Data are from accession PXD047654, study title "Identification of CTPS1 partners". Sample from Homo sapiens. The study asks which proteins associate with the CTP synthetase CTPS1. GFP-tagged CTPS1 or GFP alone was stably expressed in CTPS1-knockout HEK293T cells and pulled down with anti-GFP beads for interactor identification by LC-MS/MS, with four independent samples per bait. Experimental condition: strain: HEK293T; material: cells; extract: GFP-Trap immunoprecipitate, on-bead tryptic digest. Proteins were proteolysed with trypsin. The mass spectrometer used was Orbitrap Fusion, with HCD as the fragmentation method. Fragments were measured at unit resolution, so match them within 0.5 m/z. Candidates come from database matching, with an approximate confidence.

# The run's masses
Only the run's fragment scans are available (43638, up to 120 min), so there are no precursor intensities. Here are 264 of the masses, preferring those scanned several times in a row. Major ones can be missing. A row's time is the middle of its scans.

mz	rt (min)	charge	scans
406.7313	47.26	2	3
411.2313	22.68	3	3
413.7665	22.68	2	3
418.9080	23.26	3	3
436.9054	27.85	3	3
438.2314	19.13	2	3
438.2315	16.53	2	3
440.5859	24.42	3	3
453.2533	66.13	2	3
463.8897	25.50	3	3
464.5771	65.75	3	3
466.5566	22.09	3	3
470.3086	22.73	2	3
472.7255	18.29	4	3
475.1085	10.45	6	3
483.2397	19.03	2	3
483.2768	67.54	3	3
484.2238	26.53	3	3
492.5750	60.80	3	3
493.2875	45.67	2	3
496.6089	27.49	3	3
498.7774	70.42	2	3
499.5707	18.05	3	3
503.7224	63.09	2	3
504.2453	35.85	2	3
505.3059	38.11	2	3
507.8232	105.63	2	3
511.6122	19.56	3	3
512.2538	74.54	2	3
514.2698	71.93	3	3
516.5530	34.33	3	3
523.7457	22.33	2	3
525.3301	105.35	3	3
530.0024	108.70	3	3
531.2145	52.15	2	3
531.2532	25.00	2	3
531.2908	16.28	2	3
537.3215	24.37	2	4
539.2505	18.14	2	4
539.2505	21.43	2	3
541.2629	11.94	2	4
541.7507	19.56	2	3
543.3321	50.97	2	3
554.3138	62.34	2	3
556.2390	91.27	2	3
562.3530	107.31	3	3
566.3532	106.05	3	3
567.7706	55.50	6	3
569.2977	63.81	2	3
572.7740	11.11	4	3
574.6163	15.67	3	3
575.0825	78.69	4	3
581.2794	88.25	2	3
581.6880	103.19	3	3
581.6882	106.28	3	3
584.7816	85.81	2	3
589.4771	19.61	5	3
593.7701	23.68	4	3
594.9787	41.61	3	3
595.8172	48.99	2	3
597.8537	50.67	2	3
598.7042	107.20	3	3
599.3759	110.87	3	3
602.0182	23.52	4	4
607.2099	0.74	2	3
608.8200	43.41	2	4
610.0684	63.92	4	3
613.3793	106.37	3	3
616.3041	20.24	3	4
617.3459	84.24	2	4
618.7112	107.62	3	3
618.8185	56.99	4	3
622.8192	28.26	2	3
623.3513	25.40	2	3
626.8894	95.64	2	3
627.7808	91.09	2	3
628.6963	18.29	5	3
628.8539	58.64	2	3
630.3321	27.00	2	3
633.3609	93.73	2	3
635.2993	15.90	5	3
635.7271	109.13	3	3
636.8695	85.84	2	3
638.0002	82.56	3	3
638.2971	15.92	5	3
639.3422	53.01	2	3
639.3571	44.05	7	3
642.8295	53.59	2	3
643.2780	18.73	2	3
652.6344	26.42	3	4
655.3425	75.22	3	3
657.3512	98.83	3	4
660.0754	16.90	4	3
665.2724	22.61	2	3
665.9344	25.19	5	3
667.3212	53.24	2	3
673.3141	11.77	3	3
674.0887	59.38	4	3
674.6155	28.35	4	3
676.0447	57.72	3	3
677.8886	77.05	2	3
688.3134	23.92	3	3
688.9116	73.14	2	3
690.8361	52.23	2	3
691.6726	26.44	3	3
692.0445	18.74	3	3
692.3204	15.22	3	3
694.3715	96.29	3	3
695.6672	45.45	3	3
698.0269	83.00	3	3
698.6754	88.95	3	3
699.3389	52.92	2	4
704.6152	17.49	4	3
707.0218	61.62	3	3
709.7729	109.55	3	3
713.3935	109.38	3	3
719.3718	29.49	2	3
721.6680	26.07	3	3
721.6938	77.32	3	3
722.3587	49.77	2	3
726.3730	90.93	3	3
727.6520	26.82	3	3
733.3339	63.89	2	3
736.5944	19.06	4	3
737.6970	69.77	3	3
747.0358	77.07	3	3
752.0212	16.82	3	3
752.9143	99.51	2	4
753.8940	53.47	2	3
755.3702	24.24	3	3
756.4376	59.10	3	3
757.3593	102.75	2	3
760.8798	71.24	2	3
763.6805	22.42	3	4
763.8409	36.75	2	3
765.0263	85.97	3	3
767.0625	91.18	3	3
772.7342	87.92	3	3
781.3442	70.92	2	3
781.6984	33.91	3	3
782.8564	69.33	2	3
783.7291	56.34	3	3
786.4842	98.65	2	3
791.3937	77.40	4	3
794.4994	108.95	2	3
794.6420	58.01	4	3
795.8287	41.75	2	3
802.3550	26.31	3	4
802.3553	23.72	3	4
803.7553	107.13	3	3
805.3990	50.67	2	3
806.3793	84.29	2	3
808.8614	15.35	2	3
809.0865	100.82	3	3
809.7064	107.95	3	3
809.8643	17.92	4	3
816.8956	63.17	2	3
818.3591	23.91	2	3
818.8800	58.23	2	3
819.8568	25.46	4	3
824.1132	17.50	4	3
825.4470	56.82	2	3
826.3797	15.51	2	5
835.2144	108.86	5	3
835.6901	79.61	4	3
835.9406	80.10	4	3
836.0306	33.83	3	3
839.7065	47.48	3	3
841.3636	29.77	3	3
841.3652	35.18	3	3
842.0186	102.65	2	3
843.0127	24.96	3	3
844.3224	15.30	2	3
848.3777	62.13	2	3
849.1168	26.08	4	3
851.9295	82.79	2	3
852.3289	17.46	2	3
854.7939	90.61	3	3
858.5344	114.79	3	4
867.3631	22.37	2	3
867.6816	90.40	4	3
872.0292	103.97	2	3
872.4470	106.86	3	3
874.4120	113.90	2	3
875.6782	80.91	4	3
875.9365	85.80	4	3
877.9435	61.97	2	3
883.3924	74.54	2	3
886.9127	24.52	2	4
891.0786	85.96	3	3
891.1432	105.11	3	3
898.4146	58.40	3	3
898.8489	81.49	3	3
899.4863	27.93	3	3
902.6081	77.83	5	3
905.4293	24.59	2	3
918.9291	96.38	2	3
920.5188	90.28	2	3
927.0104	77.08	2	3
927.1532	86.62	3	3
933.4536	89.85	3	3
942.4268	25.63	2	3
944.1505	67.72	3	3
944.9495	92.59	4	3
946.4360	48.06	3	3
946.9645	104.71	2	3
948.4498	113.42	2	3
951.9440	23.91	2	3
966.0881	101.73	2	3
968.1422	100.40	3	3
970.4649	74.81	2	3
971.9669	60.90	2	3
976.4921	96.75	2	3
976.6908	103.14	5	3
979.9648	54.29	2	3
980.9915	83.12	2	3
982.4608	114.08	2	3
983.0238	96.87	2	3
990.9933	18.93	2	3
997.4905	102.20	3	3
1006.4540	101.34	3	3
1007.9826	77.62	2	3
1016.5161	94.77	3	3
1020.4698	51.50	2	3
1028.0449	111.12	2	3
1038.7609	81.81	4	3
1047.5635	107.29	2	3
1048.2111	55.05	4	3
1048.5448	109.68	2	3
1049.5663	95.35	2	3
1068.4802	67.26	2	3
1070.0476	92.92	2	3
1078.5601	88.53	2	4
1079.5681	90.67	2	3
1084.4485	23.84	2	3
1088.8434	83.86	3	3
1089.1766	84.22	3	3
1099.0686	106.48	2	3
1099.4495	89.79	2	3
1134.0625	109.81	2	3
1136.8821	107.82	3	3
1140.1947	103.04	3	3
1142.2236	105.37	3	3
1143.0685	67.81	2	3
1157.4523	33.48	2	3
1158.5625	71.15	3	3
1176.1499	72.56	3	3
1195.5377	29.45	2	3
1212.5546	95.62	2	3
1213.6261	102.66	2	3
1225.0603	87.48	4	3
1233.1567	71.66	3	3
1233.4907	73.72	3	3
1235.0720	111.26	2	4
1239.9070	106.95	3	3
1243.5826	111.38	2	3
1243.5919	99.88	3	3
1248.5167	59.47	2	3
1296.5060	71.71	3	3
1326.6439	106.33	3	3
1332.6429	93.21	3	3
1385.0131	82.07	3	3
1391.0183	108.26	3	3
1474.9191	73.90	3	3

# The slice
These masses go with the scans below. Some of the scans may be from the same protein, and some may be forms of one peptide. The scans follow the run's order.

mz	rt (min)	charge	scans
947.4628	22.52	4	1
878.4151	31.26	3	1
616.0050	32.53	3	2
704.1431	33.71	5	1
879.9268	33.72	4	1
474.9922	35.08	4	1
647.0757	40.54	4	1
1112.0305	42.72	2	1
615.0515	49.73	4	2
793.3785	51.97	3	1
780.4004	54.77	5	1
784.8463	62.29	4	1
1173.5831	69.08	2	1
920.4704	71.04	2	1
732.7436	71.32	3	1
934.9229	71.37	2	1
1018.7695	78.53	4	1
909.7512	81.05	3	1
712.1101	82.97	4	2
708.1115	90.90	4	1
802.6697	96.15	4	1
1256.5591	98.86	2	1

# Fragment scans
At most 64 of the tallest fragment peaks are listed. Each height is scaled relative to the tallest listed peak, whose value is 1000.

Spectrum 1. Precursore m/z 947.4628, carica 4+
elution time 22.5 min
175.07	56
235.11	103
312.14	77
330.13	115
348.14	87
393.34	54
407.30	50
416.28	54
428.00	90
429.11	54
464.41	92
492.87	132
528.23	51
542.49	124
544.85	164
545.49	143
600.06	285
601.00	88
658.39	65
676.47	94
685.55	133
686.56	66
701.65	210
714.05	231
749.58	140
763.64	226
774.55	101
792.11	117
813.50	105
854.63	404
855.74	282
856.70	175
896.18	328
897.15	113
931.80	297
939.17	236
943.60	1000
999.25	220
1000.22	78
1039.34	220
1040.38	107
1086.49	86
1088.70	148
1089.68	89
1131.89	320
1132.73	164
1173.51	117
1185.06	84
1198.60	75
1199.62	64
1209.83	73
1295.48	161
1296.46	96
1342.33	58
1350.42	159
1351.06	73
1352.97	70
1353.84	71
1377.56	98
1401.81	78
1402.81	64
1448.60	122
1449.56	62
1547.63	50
Likeliest peptide: NRGSGFGHNGVDGNGVGQSQAGSGSTPSEPHPVLEKLR
Probability: 0.99
Peak labels: {"854.63": "y7+", "896.18": "y17++", "1131.89": "y22++", "931.80": "y18++", "600.06": "b12++ or b19+++", "855.74": "y7+ M+1", "714.05": "b15++", "763.64": "b16++", "1039.34": "y20++", "999.25": "b21++", "701.65": "y12++", "544.85": "y9++", "1295.48": "y26++", "1350.42": "b29++", "1088.70": "y9+", "545.49": "y4+", "685.55": "b14++ or b22+++", "492.87": "b10++", "542.49": "b11++", "792.11": "b17++", "813.50": "b8+", "676.47": "b7+", "464.41": "b9++", "428.00": "y7++", "1089.68": "y9+ M+1", "1401.81": "y12+", "1198.60": "b12+", "1209.83": "y24++", "1352.97": "y27++", "1402.81": "y12+ M+1", "1199.62": "b12+ M+1", "175.07": "y1+", "416.28": "y3+", "528.23": "y4-NH3+", "407.30": "b8++"}

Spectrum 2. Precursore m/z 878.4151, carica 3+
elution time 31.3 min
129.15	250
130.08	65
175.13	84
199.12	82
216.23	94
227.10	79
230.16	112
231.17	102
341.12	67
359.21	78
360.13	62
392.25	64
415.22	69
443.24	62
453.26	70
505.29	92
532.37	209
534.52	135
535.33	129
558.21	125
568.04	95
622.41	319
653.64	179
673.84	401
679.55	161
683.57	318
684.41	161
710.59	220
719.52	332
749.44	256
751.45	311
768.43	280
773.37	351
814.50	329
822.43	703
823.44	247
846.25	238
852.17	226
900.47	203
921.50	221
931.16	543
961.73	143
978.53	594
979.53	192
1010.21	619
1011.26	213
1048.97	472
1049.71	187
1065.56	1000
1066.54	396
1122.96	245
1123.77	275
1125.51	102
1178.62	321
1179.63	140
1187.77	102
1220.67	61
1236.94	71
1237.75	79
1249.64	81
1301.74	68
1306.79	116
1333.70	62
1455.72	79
Likeliest peptide: NKADENTPPGSEGSAISGVAESSTATR
Probability: 0.99
Peak labels: {"1065.56": "y11+", "822.43": "y8+", "978.53": "y10+", "931.16": "y20++", "1066.54": "y11+ M+1", "773.37": "b7+", "719.52": "b15-H2O++", "1178.62": "y12+", "622.41": "y6+", "751.45": "y7+", "823.44": "y8+ M+1", "921.50": "y9+", "979.53": "y10+ M+1", "535.33": "y5+", "558.21": "b5+", "175.13": "y1+", "1249.64": "y13+", "1455.72": "b15+"}

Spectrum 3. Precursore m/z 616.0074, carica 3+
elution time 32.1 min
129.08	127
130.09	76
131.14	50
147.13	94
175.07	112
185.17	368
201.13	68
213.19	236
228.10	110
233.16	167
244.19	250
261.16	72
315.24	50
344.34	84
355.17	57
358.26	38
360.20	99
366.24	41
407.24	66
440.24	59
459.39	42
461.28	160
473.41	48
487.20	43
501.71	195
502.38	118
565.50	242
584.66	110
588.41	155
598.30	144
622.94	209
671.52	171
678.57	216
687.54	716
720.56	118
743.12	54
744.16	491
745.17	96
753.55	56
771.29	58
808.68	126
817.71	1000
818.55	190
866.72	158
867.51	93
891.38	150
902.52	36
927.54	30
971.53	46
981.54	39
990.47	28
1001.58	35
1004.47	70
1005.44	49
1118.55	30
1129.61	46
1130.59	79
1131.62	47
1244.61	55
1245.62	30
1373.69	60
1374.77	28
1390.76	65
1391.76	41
Likeliest peptide: LVFLEDGTSQVRKEPK
Probability: 0.99
Peak labels: {"817.71": "y14++", "687.54": "y12++", "744.16": "y13++", "185.17": "a2+", "244.19": "y2+", "565.50": "y10++", "213.19": "b2+", "678.57": "y12-H2O++", "622.94": "y11++", "866.72": "y15++ or y7-H2O+", "129.08": "y1-H2O+", "808.68": "y14-H2O++", "360.20": "b3+", "147.13": "y1+", "1373.69": "y12+", "355.17": "y3-H2O+", "1244.61": "y11+", "473.41": "b4+", "1129.61": "y10+", "971.53": "y8+", "1245.62": "y11+ M+1", "1374.77": "y12+ M+1"}

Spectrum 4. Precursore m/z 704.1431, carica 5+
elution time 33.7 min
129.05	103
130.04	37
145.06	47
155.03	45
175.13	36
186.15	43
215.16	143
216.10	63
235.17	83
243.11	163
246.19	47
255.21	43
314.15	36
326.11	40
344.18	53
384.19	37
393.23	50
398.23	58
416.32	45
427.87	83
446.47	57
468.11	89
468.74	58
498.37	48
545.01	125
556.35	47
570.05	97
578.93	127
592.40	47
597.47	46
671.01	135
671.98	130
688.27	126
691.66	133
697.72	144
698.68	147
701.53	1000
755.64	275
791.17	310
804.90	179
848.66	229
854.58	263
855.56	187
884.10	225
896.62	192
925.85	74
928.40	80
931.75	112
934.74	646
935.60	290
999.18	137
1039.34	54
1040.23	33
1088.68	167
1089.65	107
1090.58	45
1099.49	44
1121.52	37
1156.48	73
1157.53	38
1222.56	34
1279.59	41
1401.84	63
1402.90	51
Compared with scan 1, the neutral mass is about 270.14 Da lighter. The peaks in common include scan 1's y7+, y7++, y9+, y9++, y12+, y12++, y18++ and y20++. Shifted by that mass, divided by the ion's charge: scan 1's b12+ to 928.40 (b10+ here), b15++ to 578.93 (b13++ here).
Likeliest peptide: GSGFGHNGVDGNGVGQSQAGSGSTPSEPHPVLEKLR
Probability: 0.90
Peak labels: {"701.53": "y12++", "854.58": "y7+", "855.56": "y7+ M+1", "1088.68": "y9+", "999.18": "b23-H2O++", "578.93": "b13++", "545.01": "y9++", "931.75": "y18++", "1089.65": "y9+ M+1", "427.87": "y7++", "928.40": "b10+", "1156.48": "b13+", "1401.84": "y12+", "1039.34": "y20++", "1402.90": "y12+ M+1", "145.06": "b2+", "416.32": "y3+", "1099.49": "b12+", "1157.53": "b13+ M+1", "175.13": "y1+"}

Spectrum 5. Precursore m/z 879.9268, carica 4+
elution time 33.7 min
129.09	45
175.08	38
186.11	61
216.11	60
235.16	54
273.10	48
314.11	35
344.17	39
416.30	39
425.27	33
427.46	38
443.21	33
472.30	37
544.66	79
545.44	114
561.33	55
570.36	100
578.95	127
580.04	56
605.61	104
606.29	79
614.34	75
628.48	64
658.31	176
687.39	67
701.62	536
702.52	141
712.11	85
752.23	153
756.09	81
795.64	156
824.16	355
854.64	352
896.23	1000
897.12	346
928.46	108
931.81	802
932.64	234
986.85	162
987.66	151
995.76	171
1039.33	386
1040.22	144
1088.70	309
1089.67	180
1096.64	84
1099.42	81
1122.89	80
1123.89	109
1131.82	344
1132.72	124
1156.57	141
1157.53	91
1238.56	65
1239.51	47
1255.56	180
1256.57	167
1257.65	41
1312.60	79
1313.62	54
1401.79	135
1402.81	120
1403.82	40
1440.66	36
The same neutral mass as scan 4, at another charge and at about the same time. The peaks in common include scan 4's y1+, y3+, y7+, y9+, y12+, y12++, y18++ and y20++.
Likeliest peptide: GSGFGHNGVDGNGVGQSQAGSGSTPSEPHPVLEKLR
Probability: 0.99
Peak labels: {"896.23": "y17++", "931.81": "y18++", "701.62": "y12++", "1039.33": "y20++", "824.16": "y15++", "854.64": "y7+", "1131.82": "y22++", "1088.70": "y9+", "1089.67": "y9+ M+1", "1255.56": "b14+", "658.31": "y5+ or y19-H2O+++", "995.76": "y19++", "1256.57": "b14+ M+1", "795.64": "y14++", "752.23": "y13++", "1156.57": "b13+", "1401.79": "y12+", "578.95": "b13++", "1402.81": "y12+ M+1", "545.44": "y4+", "928.46": "b10+", "1157.53": "b13+ M+1", "1099.42": "b12+", "1312.60": "b15+", "1238.56": "b14-NH3+", "628.48": "b14++", "1313.62": "b15+ M+1", "1239.51": "b14-NH3+ M+1", "416.30": "y3+", "175.08": "y1+", "1440.66": "b16+"}

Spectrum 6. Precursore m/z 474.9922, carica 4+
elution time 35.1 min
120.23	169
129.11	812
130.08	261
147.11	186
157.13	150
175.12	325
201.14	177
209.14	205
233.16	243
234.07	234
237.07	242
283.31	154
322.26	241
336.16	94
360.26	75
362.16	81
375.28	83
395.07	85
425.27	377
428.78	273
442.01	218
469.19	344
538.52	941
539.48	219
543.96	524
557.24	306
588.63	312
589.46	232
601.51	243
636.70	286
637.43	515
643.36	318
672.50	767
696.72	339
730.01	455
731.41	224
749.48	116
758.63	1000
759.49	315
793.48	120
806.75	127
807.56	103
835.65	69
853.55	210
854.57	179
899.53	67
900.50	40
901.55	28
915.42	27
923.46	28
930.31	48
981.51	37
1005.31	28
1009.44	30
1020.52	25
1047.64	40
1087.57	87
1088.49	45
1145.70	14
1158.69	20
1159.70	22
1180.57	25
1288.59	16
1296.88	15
Likeliest peptide: IGGGPGDAADVQRHPFFR
Probability: 0.99
Peak labels: {"758.63": "y13++", "538.52": "y14+++", "672.50": "y11++", "543.96": "y8++", "730.01": "y12++", "425.27": "y10+++", "469.19": "y3+", "175.12": "y1+", "636.70": "y10++", "601.51": "y9++", "322.26": "y2+", "120.23": "F immonium", "157.13": "y1-H2O+", "806.75": "y14++", "749.48": "y13-H2O++", "835.65": "y15++", "1020.52": "b12-H2O+"}

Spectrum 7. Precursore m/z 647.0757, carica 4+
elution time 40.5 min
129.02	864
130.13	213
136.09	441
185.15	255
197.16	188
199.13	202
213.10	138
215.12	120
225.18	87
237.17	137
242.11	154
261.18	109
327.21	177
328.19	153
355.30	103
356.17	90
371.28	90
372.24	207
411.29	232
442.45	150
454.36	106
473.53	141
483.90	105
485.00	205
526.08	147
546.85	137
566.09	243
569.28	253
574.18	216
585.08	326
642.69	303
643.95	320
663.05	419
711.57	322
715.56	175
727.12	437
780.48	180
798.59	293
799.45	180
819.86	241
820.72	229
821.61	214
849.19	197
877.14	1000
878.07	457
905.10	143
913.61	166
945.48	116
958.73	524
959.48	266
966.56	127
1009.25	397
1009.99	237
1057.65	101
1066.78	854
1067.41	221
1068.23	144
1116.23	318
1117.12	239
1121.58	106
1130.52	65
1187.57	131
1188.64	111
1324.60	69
Likeliest peptide: KIIVDTYGGWGAHGGGAFSGKDYTK
Probability: 0.99
Peak labels: {"877.14": "y18++", "1066.78": "y21++", "958.73": "y19++", "136.09": "Y immonium", "727.12": "y15++", "663.05": "y13++", "1009.25": "y20++", "585.08": "y18+++", "711.57": "y6+", "1116.23": "y22++", "642.69": "p-H2O++++", "798.59": "y7+", "569.28": "b5+", "566.09": "y11++ or y17+++", "819.86": "y16++ or y24+++", "411.29": "y3+", "780.48": "y7-H2O+ or b23+++", "799.45": "y7+ M+1", "242.11": "b2+", "442.45": "y13+++", "473.53": "y8++", "1187.57": "y12+", "966.56": "b20++", "945.48": "y8+", "1188.64": "y12+ M+1", "454.36": "b4+", "355.30": "b3+", "225.18": "b2-NH3+", "1324.60": "y13+", "1130.52": "y11+"}

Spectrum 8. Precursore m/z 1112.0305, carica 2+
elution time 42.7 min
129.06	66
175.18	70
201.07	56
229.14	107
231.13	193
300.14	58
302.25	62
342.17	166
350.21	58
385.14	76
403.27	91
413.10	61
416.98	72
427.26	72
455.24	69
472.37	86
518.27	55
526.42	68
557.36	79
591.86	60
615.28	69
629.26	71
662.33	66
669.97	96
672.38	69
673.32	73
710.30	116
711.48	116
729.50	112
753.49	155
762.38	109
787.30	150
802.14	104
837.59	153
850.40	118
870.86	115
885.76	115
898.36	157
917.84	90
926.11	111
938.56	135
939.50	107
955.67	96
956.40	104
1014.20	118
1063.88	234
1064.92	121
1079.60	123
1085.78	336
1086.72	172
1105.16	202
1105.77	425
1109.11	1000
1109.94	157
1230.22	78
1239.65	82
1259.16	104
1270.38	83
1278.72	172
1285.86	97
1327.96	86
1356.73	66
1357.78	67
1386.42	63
Likeliest peptide: EVLLASQKTDAEATDTEATET
Probability: 0.99
Peak labels: {"1085.78": "b10+", "231.13": "y2-H2O+", "1086.72": "b10+ M+1", "342.17": "b3+", "837.59": "b16++", "787.30": "b15++", "938.56": "y9+", "729.50": "b14++", "229.14": "b2+", "1285.86": "b12+", "403.27": "y4-H2O+", "427.26": "a4+", "455.24": "b4+", "526.42": "b5+", "1357.78": "b13+ M+1", "1356.73": "b13+", "350.21": "y3+", "201.07": "a2+"}

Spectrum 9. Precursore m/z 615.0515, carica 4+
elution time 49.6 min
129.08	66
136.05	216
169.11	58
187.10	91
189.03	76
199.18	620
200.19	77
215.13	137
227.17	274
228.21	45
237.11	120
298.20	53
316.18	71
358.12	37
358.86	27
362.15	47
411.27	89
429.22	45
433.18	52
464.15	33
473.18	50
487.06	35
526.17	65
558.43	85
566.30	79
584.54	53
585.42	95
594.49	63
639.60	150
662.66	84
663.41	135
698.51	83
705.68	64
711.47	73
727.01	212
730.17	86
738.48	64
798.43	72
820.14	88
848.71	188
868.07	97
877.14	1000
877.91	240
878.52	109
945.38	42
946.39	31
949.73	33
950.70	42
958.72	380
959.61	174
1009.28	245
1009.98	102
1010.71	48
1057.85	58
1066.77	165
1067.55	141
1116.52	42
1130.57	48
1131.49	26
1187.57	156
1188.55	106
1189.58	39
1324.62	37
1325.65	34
Against scan 7, this peptide measures about 128.10 Da lighter. The peaks in common include that scan's y12+, y13+, y13++, y15++, y18++, y19++, y20++ and y21++. Shifted by that mass: scan 7's b3+ to 227.17 (b2+ here).
Likeliest peptide: IIVDTYGGWGAHGGGAFSGKDYTK
Probability: 0.99
Peak labels: {"877.14": "y18++", "199.18": "a2+", "958.72": "y19++", "227.17": "b2+", "1009.28": "y20++", "136.05": "Y immonium", "727.01": "y15++", "848.71": "y17++", "1066.77": "y21++", "1187.57": "y12+", "639.60": "y19+++", "1188.55": "y12+ M+1", "868.07": "y18-H2O++", "585.42": "y12-H2O++ or y18+++", "411.27": "y3+", "820.14": "y16++", "662.66": "y13++", "698.51": "y14++", "798.43": "y7+", "129.08": "y1-H2O+", "526.17": "y4+", "594.49": "y12++", "298.20": "a3+", "1130.57": "y11+", "945.38": "y8+", "1324.62": "y13+", "1325.65": "y13+ M+1", "946.39": "y8+ M+1", "1131.49": "y11+ M+1"}

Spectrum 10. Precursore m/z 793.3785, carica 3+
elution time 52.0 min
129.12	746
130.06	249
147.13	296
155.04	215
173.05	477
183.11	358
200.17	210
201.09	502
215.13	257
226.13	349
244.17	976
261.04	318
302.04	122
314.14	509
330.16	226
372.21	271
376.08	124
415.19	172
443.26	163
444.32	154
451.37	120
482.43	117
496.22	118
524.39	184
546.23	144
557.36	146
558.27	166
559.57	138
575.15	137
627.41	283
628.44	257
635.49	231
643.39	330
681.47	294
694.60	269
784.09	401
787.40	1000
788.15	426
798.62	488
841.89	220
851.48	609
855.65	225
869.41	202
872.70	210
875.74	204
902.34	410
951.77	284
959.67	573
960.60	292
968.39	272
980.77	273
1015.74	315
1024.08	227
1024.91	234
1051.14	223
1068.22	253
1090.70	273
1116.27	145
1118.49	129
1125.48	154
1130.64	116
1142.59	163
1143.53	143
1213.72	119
Likeliest peptide: EAMEDGEIDGNKVTLDW(+31.99)AKPK
Probability: 0.85
Peak labels: {"787.40": "p-H2O+++", "244.17": "y2+", "129.12": "y1-H2O+", "959.67": "y17++", "314.14": "b3-H2O+", "201.09": "b2+", "173.05": "a2+", "902.34": "y16++", "183.11": "b2-H2O+", "226.13": "y2-H2O+", "643.39": "y5-H2O+", "147.13": "y1+", "968.39": "b17++", "372.21": "y3+", "1068.22": "b19++", "1024.08": "y18++", "524.39": "b10++", "558.27": "b5-H2O+", "443.26": "y4+", "1125.48": "y20++", "1116.27": "y20-H2O++ or b20++"}

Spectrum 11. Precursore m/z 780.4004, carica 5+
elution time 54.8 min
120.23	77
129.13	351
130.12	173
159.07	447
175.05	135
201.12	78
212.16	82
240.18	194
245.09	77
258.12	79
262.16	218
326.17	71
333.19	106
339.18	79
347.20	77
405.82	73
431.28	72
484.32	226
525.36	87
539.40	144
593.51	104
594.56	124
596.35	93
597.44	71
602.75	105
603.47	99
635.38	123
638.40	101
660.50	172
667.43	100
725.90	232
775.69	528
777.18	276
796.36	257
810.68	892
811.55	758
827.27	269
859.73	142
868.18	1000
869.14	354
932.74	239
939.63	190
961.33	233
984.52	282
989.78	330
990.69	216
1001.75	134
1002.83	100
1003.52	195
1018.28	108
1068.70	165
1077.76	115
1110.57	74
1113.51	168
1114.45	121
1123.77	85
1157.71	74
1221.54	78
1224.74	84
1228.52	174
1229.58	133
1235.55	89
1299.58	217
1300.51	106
Likeliest peptide: KEPGLAAEVGSALKAETPNNWNATEDQHEPTKPLVR
Probability: 0.99
Peak labels: {"868.18": "y15++", "810.68": "y7+", "775.69": "y13++", "159.07": "W immonium", "989.78": "b20++", "827.27": "b17++", "796.36": "b8+", "932.74": "b19++", "961.33": "y16++", "484.32": "y4+", "240.18": "b2-H2O+", "939.63": "y8+", "660.50": "y11++ or b20+++", "175.05": "y1+", "1018.28": "y17++", "667.43": "b7+", "596.35": "b6+", "525.36": "b5+", "1123.77": "y19++", "258.12": "b2+", "1110.57": "b12+", "405.82": "y7++"}

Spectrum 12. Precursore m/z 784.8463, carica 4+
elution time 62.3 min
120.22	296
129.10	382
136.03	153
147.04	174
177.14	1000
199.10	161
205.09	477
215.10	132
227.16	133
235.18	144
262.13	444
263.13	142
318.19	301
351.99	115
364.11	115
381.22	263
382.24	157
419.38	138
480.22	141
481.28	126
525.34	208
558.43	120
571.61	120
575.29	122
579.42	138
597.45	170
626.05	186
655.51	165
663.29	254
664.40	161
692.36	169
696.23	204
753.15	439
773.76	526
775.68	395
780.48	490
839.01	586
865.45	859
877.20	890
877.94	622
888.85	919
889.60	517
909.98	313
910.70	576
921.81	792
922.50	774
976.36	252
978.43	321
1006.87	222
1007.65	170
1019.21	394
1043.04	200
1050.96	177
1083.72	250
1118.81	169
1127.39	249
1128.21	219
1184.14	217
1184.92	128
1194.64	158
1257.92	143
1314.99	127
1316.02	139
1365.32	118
Likeliest peptide: GFGFVDFNSEEDAKAAKEAM(+15.99)EDGEIDGNK
Probability: 0.99
Peak labels: {"177.14": "a2+", "877.20": "y24+++", "839.01": "y23+++", "780.48": "p-H2O++++", "205.09": "b2+", "262.13": "b3+", "1019.21": "y19++", "129.10": "y1-H2O+", "978.43": "y27+++", "318.19": "y3+", "120.22": "F immonium", "381.22": "a4+", "976.36": "y9+", "1083.72": "y20++", "1127.39": "y21++", "1184.14": "y22++", "147.04": "y1+", "1194.64": "y11+", "1257.92": "y23++", "1314.99": "y24++"}

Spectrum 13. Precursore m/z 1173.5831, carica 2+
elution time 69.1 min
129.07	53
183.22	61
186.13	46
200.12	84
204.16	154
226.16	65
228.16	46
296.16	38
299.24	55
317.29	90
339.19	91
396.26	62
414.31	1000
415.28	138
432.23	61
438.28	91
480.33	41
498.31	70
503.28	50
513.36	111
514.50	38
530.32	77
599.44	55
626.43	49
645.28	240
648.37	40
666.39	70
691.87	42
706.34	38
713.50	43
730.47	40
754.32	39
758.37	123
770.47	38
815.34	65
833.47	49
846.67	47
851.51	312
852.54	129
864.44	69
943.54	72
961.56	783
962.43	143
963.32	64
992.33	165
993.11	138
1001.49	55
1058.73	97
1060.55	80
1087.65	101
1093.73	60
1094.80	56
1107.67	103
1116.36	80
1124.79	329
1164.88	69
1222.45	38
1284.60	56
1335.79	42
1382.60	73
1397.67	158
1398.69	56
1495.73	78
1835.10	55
Likeliest peptide: unknown

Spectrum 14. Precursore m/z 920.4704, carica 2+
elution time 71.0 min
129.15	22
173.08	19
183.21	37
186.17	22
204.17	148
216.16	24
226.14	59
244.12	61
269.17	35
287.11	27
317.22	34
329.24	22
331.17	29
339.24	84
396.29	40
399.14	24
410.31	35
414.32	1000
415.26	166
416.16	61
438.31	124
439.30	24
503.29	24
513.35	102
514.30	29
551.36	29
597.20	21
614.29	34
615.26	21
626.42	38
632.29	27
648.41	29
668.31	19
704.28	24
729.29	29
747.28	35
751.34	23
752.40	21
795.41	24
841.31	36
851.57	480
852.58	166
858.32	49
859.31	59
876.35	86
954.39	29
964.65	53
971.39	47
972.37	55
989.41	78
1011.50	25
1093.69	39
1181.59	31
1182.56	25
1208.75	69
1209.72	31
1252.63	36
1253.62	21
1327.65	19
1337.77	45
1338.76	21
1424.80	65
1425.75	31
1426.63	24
Likeliest peptide: ATNESEDEIPQLVPIGK
Probability: 0.99
Peak labels: {"414.32": "y4+", "851.57": "y8+", "852.58": "y8+ M+1", "415.26": "y4+ M+1", "204.17": "y2+", "513.35": "y5+", "876.35": "b8+", "989.41": "b9+", "1208.75": "y11+", "1424.80": "y13+", "416.16": "b4+", "859.31": "b8-NH3+", "972.37": "b9-NH3+", "964.65": "y9+", "858.32": "b8-H2O+", "971.39": "b9-H2O+", "1337.77": "y12+", "396.29": "y4-H2O+", "1093.69": "y10+", "626.42": "y6+", "747.28": "b7+", "269.17": "b3-H2O+", "614.29": "b6-H2O+", "317.22": "y3+", "1209.72": "y11+ M+1", "1425.75": "y13+ M+1", "729.29": "b7-H2O+", "514.30": "y5+ M+1", "287.11": "b3+", "632.29": "b6+", "503.29": "b5+", "399.14": "b4-NH3+", "129.15": "y1-H2O+", "186.17": "y2-H2O+", "1338.76": "y12+ M+1", "1327.65": "b12+", "173.08": "b2+"}

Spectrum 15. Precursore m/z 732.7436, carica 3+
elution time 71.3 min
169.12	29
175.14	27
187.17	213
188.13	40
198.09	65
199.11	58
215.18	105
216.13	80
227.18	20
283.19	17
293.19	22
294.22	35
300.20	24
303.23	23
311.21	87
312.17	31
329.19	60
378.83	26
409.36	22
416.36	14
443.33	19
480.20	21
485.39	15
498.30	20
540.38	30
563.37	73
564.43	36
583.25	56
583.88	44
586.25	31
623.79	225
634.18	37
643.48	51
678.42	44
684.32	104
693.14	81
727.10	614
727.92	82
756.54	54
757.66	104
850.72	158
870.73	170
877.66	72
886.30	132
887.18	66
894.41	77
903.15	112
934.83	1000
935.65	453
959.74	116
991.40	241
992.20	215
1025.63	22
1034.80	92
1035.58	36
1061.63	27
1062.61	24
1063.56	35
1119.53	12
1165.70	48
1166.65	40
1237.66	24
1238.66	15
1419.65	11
Likeliest peptide: QSLPAWEERETILNLLRK
Probability: 0.99
Peak labels: {"934.83": "y15++", "727.10": "p-H2O+++", "991.40": "y16++", "623.79": "y15+++", "850.72": "y13++", "886.30": "y14++", "757.66": "y12++", "1034.80": "y17++", "311.21": "b3-H2O+", "693.14": "y11++", "198.09": "b2-H2O+", "329.19": "b3+", "756.54": "y6+", "643.48": "y5+", "540.38": "b9-H2O++", "378.83": "y6++", "303.23": "y2+", "480.20": "b5-NH3+", "416.36": "y3+"}

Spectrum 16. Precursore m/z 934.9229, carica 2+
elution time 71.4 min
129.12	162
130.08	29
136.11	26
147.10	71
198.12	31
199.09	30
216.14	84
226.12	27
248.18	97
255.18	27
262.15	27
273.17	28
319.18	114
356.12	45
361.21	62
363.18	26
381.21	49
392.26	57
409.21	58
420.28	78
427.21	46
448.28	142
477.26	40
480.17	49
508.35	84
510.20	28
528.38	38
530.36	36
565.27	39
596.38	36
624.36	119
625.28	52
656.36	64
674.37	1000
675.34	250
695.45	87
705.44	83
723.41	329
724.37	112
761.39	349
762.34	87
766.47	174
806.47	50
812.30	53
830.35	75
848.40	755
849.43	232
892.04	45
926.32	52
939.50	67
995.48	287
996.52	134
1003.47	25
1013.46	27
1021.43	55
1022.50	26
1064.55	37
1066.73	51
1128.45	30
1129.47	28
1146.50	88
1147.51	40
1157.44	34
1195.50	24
Likeliest peptide: SKGFGFVC(+47.98)FSSPEEATK
Probability: 0.90
Peak labels: {"674.37": "y6+", "848.40": "y8+", "761.39": "y7+", "723.41": "b7+", "995.48": "y9+", "675.34": "y6+ M+1", "849.43": "y8+ M+1", "129.12": "y1-H2O+", "448.28": "y4+", "996.52": "y9+ M+1", "624.36": "b6+", "319.18": "y3+", "724.37": "b7+ M+1", "248.18": "y2+", "1146.50": "y10+", "762.34": "y7+ M+1", "695.45": "a7+", "216.14": "b2+", "705.44": "b7-H2O+", "420.28": "b4+", "830.35": "y8-H2O+", "147.10": "y1+", "656.36": "y6-H2O+", "392.26": "a4+", "1021.43": "b9+", "625.28": "b6+ M+1", "1147.51": "y10+ M+1", "477.26": "b5+", "596.38": "a6+", "198.12": "b2-H2O+", "1128.45": "y10-H2O+", "273.17": "b3+", "255.18": "b3-H2O+", "1022.50": "b9+ M+1", "1003.47": "b9-H2O+", "1195.50": "b11+"}

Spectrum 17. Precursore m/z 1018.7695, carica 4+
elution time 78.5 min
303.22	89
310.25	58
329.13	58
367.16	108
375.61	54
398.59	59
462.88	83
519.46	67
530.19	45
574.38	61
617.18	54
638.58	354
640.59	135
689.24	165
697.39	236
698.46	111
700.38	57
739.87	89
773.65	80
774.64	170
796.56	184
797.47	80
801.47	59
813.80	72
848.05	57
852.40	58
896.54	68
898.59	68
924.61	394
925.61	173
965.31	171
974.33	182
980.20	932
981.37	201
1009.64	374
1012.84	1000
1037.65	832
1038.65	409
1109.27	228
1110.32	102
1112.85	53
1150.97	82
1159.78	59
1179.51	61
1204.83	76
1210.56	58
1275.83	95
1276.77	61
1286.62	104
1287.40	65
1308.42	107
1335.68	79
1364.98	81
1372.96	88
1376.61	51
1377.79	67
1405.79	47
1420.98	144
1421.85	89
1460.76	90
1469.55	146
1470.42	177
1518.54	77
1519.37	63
Likeliest peptide: unknown

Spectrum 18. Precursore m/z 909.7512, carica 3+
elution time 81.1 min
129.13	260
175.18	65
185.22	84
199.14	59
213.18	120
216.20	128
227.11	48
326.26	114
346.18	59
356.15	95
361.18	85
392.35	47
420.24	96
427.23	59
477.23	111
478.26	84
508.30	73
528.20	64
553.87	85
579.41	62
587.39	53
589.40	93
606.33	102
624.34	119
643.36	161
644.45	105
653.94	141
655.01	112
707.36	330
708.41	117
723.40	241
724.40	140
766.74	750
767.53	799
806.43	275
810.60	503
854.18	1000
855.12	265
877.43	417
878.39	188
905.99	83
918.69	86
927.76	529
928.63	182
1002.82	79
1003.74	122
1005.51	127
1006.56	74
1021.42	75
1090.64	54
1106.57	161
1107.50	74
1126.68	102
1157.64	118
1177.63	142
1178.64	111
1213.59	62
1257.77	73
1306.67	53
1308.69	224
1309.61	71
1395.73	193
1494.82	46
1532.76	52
Likeliest peptide: SKGFGFVC(+31.99)FSSP(+15.99)EEATKAVTEMNGR
Probability: 0.40
Peak labels: {"877.43": "y8+", "707.36": "y6+", "806.43": "y7+", "723.40": "b7+", "878.39": "y8+ M+1", "1106.57": "y10+", "1177.63": "y11+", "653.94": "y12++", "724.40": "b7+ M+1", "216.20": "b2+", "1005.51": "y9+ or b9+", "624.34": "b6+", "708.41": "y6+ M+1", "477.23": "y4+ or b5+", "1178.64": "y11+ M+1", "606.33": "y5+", "420.24": "b4+", "553.87": "y10++", "1107.50": "y10+ M+1", "175.18": "y1+", "346.18": "y3+", "199.14": "b2-NH3+", "1306.67": "y12+", "1532.76": "b14-H2O+", "392.35": "a4+"}

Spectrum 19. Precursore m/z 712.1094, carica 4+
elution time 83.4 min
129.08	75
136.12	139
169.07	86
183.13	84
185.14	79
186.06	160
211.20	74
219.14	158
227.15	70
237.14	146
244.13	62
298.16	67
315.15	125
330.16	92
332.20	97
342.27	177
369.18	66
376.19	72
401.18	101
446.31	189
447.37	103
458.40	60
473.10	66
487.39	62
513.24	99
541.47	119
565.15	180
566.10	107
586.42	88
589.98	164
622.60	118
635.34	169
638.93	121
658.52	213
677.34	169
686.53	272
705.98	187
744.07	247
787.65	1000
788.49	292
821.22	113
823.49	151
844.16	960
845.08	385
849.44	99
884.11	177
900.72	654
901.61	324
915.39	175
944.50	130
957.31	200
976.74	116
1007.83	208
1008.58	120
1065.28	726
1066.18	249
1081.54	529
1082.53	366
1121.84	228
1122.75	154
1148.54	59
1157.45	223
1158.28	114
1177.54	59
Likeliest peptide: ANEAM(+15.99)AIDTLLISDELFRHQDVATR
Probability: 0.99
Peak labels: {"787.65": "y13++", "844.16": "y14++", "1065.28": "y18++", "900.72": "y15++", "686.53": "y11++", "744.07": "y12++", "1121.84": "y19++", "1157.45": "y20++", "1007.83": "y17++", "957.31": "y16++", "446.31": "y4+", "915.39": "b9-H2O+", "186.06": "b2+", "315.15": "b3+", "330.16": "y3-NH3+", "169.07": "b2-NH3+", "298.16": "b3-NH3+", "369.18": "b4-NH3+"}

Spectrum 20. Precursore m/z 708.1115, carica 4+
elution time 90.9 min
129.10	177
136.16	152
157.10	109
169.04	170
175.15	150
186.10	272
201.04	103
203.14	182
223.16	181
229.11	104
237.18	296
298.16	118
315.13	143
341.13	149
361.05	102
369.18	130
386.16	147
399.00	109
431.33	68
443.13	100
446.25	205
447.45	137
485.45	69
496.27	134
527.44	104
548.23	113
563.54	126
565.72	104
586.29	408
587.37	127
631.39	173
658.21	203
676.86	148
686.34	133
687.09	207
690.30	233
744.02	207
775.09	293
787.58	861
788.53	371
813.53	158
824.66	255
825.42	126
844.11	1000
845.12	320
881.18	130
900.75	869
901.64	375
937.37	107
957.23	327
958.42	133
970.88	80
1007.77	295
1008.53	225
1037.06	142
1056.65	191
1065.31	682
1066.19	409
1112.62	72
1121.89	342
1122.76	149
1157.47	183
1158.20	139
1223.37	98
Against scan 19, the neutral mass is about 15.99 Da lighter. Shared peaks include scan 19's y13++, y14++, y15++, y16++, y17++, y18++, y19++ and y20++.
Likeliest peptide: ANEAMAIDTLLISDELFRHQDVATR
Probability: 0.99
Peak labels: {"844.11": "y14++", "900.75": "y15++", "787.58": "y13++", "1065.31": "y18++", "1121.89": "y19++", "957.23": "y16++", "1007.77": "y17++", "186.10": "b2+", "744.02": "y12++", "446.25": "y4+", "1157.47": "y20++", "169.04": "b2-NH3+", "175.15": "y1+", "386.16": "b4+", "315.13": "b3+", "686.34": "y11++", "369.18": "b4-NH3+", "298.16": "b3-NH3+", "157.10": "y1-H2O+"}

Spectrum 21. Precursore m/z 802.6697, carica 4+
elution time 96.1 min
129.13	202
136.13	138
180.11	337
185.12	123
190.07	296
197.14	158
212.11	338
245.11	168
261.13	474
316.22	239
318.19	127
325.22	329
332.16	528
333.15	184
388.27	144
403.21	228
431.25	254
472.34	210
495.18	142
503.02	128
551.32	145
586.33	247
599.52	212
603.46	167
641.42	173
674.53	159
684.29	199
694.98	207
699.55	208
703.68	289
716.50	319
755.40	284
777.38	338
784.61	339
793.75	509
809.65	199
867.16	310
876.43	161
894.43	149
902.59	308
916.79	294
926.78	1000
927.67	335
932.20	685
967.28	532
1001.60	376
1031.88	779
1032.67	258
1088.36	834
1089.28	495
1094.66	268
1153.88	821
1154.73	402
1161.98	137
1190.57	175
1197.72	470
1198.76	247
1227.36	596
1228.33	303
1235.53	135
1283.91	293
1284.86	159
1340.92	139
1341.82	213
Likeliest peptide: LM(+15.99)AVPNLFMLETVDSVKLADKVNSSWQR
Probability: 0.99
Peak labels: {"926.78": "y24+++", "1088.36": "y19++", "1153.88": "y20++", "1031.88": "y18++", "1227.36": "y21++", "967.28": "y17++", "332.16": "b3+", "261.13": "b2+", "777.38": "y6+", "716.50": "y12++", "867.16": "y15++", "902.59": "b8+", "916.79": "y16++", "1283.91": "y22++", "755.40": "b7+", "431.25": "b4+", "403.21": "a4+", "809.65": "y14++", "1190.57": "y10+", "245.11": "y3++", "876.43": "y7+", "894.43": "y23+++", "1340.92": "y23++", "503.02": "y8++"}

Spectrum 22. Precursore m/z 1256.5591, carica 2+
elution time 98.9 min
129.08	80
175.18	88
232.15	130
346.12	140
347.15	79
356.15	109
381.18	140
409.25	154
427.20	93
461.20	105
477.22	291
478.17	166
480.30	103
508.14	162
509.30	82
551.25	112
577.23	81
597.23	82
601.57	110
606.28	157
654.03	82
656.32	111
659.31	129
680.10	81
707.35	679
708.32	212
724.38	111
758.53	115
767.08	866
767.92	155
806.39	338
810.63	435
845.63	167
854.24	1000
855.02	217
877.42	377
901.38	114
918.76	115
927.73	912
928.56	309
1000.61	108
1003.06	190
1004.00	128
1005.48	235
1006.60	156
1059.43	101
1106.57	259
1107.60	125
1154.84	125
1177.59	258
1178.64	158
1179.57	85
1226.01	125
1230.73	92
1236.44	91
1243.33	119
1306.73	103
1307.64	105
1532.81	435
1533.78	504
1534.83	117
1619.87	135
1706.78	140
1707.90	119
Likeliest peptide: GFGFVC(+47.98)FSSPEEATKAVTEMNGR
Probability: 0.90
Peak labels: {"854.24": "y16++ or b16++", "927.73": "y17++", "767.08": "y14++", "707.35": "y6+", "1533.78": "y14+ M+1", "810.63": "y15++", "1532.81": "y14+", "877.42": "y8+", "806.39": "y7+", "477.22": "y4+", "1106.57": "y10+", "1177.59": "y11+", "1005.48": "y9+", "708.32": "y6+ M+1", "1003.06": "y18++", "508.14": "b5+", "1178.64": "y11+ M+1", "606.28": "y5+", "1006.60": "y9+ M+1", "409.25": "b4+", "1706.78": "y16+ or b16+", "346.12": "y3+", "381.18": "a4+", "1619.87": "y15+", "232.15": "y2+", "659.31": "b6+", "1107.60": "y10+ M+1", "1306.73": "y12+", "480.30": "a5+", "1059.43": "b10-H2O+", "175.18": "y1+", "654.03": "y12++"}

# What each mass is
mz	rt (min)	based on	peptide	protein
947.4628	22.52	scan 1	NRGSGFGHNGVDGNGVGQSQAGSGSTPSEPHPVLEKLR	YTHDF2
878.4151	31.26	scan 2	NKADENTPPGSEGSAISGVAESSTATR	SALL2
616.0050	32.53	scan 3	LVFLEDGTSQVRKEPK	MAP7D3
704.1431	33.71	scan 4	GSGFGHNGVDGNGVGQSQAGSGSTPSEPHPVLEKLR	YTHDF2
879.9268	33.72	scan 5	GSGFGHNGVDGNGVGQSQAGSGSTPSEPHPVLEKLR	YTHDF2
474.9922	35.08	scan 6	IGGGPGDAADVQRHPFFR	RPS6KB2
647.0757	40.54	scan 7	KIIVDTYGGWGAHGGGAFSGKDYTK	MAT2A (or a close relative)
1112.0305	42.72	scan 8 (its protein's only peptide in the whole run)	EVLLASQKTDAEATDTEATET	MRPS16 (rests on one peptide)
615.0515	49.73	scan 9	IIVDTYGGWGAHGGGAFSGKDYTK	MAT2A (or a close relative)
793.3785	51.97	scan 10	EAMEDGEIDGNKVTLDW(+31.99)AKPK	NCL
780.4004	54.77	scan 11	KEPGLAAEVGSALKAETPNNWNATEDQHEPTKPLVR	PNMA8A
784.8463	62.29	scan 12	GFGFVDFNSEEDAKAAKEAM(+15.99)EDGEIDGNK	NCL
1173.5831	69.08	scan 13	unknown	-
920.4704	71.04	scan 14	ATNESEDEIPQLVPIGK	RSL1D1
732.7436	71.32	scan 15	QSLPAWEERETILNLLRK	DHX57
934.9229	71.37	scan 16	SKGFGFVC(+47.98)FSSPEEATK	PABPC1 (or a close relative)
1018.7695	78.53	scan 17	unknown	-
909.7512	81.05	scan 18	SKGFGFVC(+31.99)FSSP(+15.99)EEATKAVTEMNGR (only a guess)	PABPC1 (or a close relative), if the peptide is right
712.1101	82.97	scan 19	ANEAM(+15.99)AIDTLLISDELFRHQDVATR	PELO
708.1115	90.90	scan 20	ANEAMAIDTLLISDELFRHQDVATR	PELO
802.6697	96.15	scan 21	LM(+15.99)AVPNLFMLETVDSVKLADKVNSSWQR	PLPBP
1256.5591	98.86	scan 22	GFGFVC(+47.98)FSSPEEATKAVTEMNGR	PABPC1 (or a close relative)

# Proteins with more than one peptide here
- Scans 1, 4 and 5: 2 peptides of YTH domain-containing family protein 2 (YTHDF2, Q9Y5A9). These scans cover residues 356-393 of its 579 residues.
- Scans 7 and 9: 2 peptides of S-adenosylmethionine synthase isoform type-2 (MAT2A, P31153). These scans cover residues 265-289 of its 395 residues. Each could also come from a close relative.
- Scans 10 and 12: 2 peptides of Nucleolin (NCL, P19338). These scans cover residues 611-648 of its 710 residues.
- Scans 16 and 22: 2 peptides of Polyadenylate-binding protein 1 (PABPC1, P11940). These scans cover residues 332-356 of its 636 residues. Each could also come from a close relative. Scan 18 may belong here too.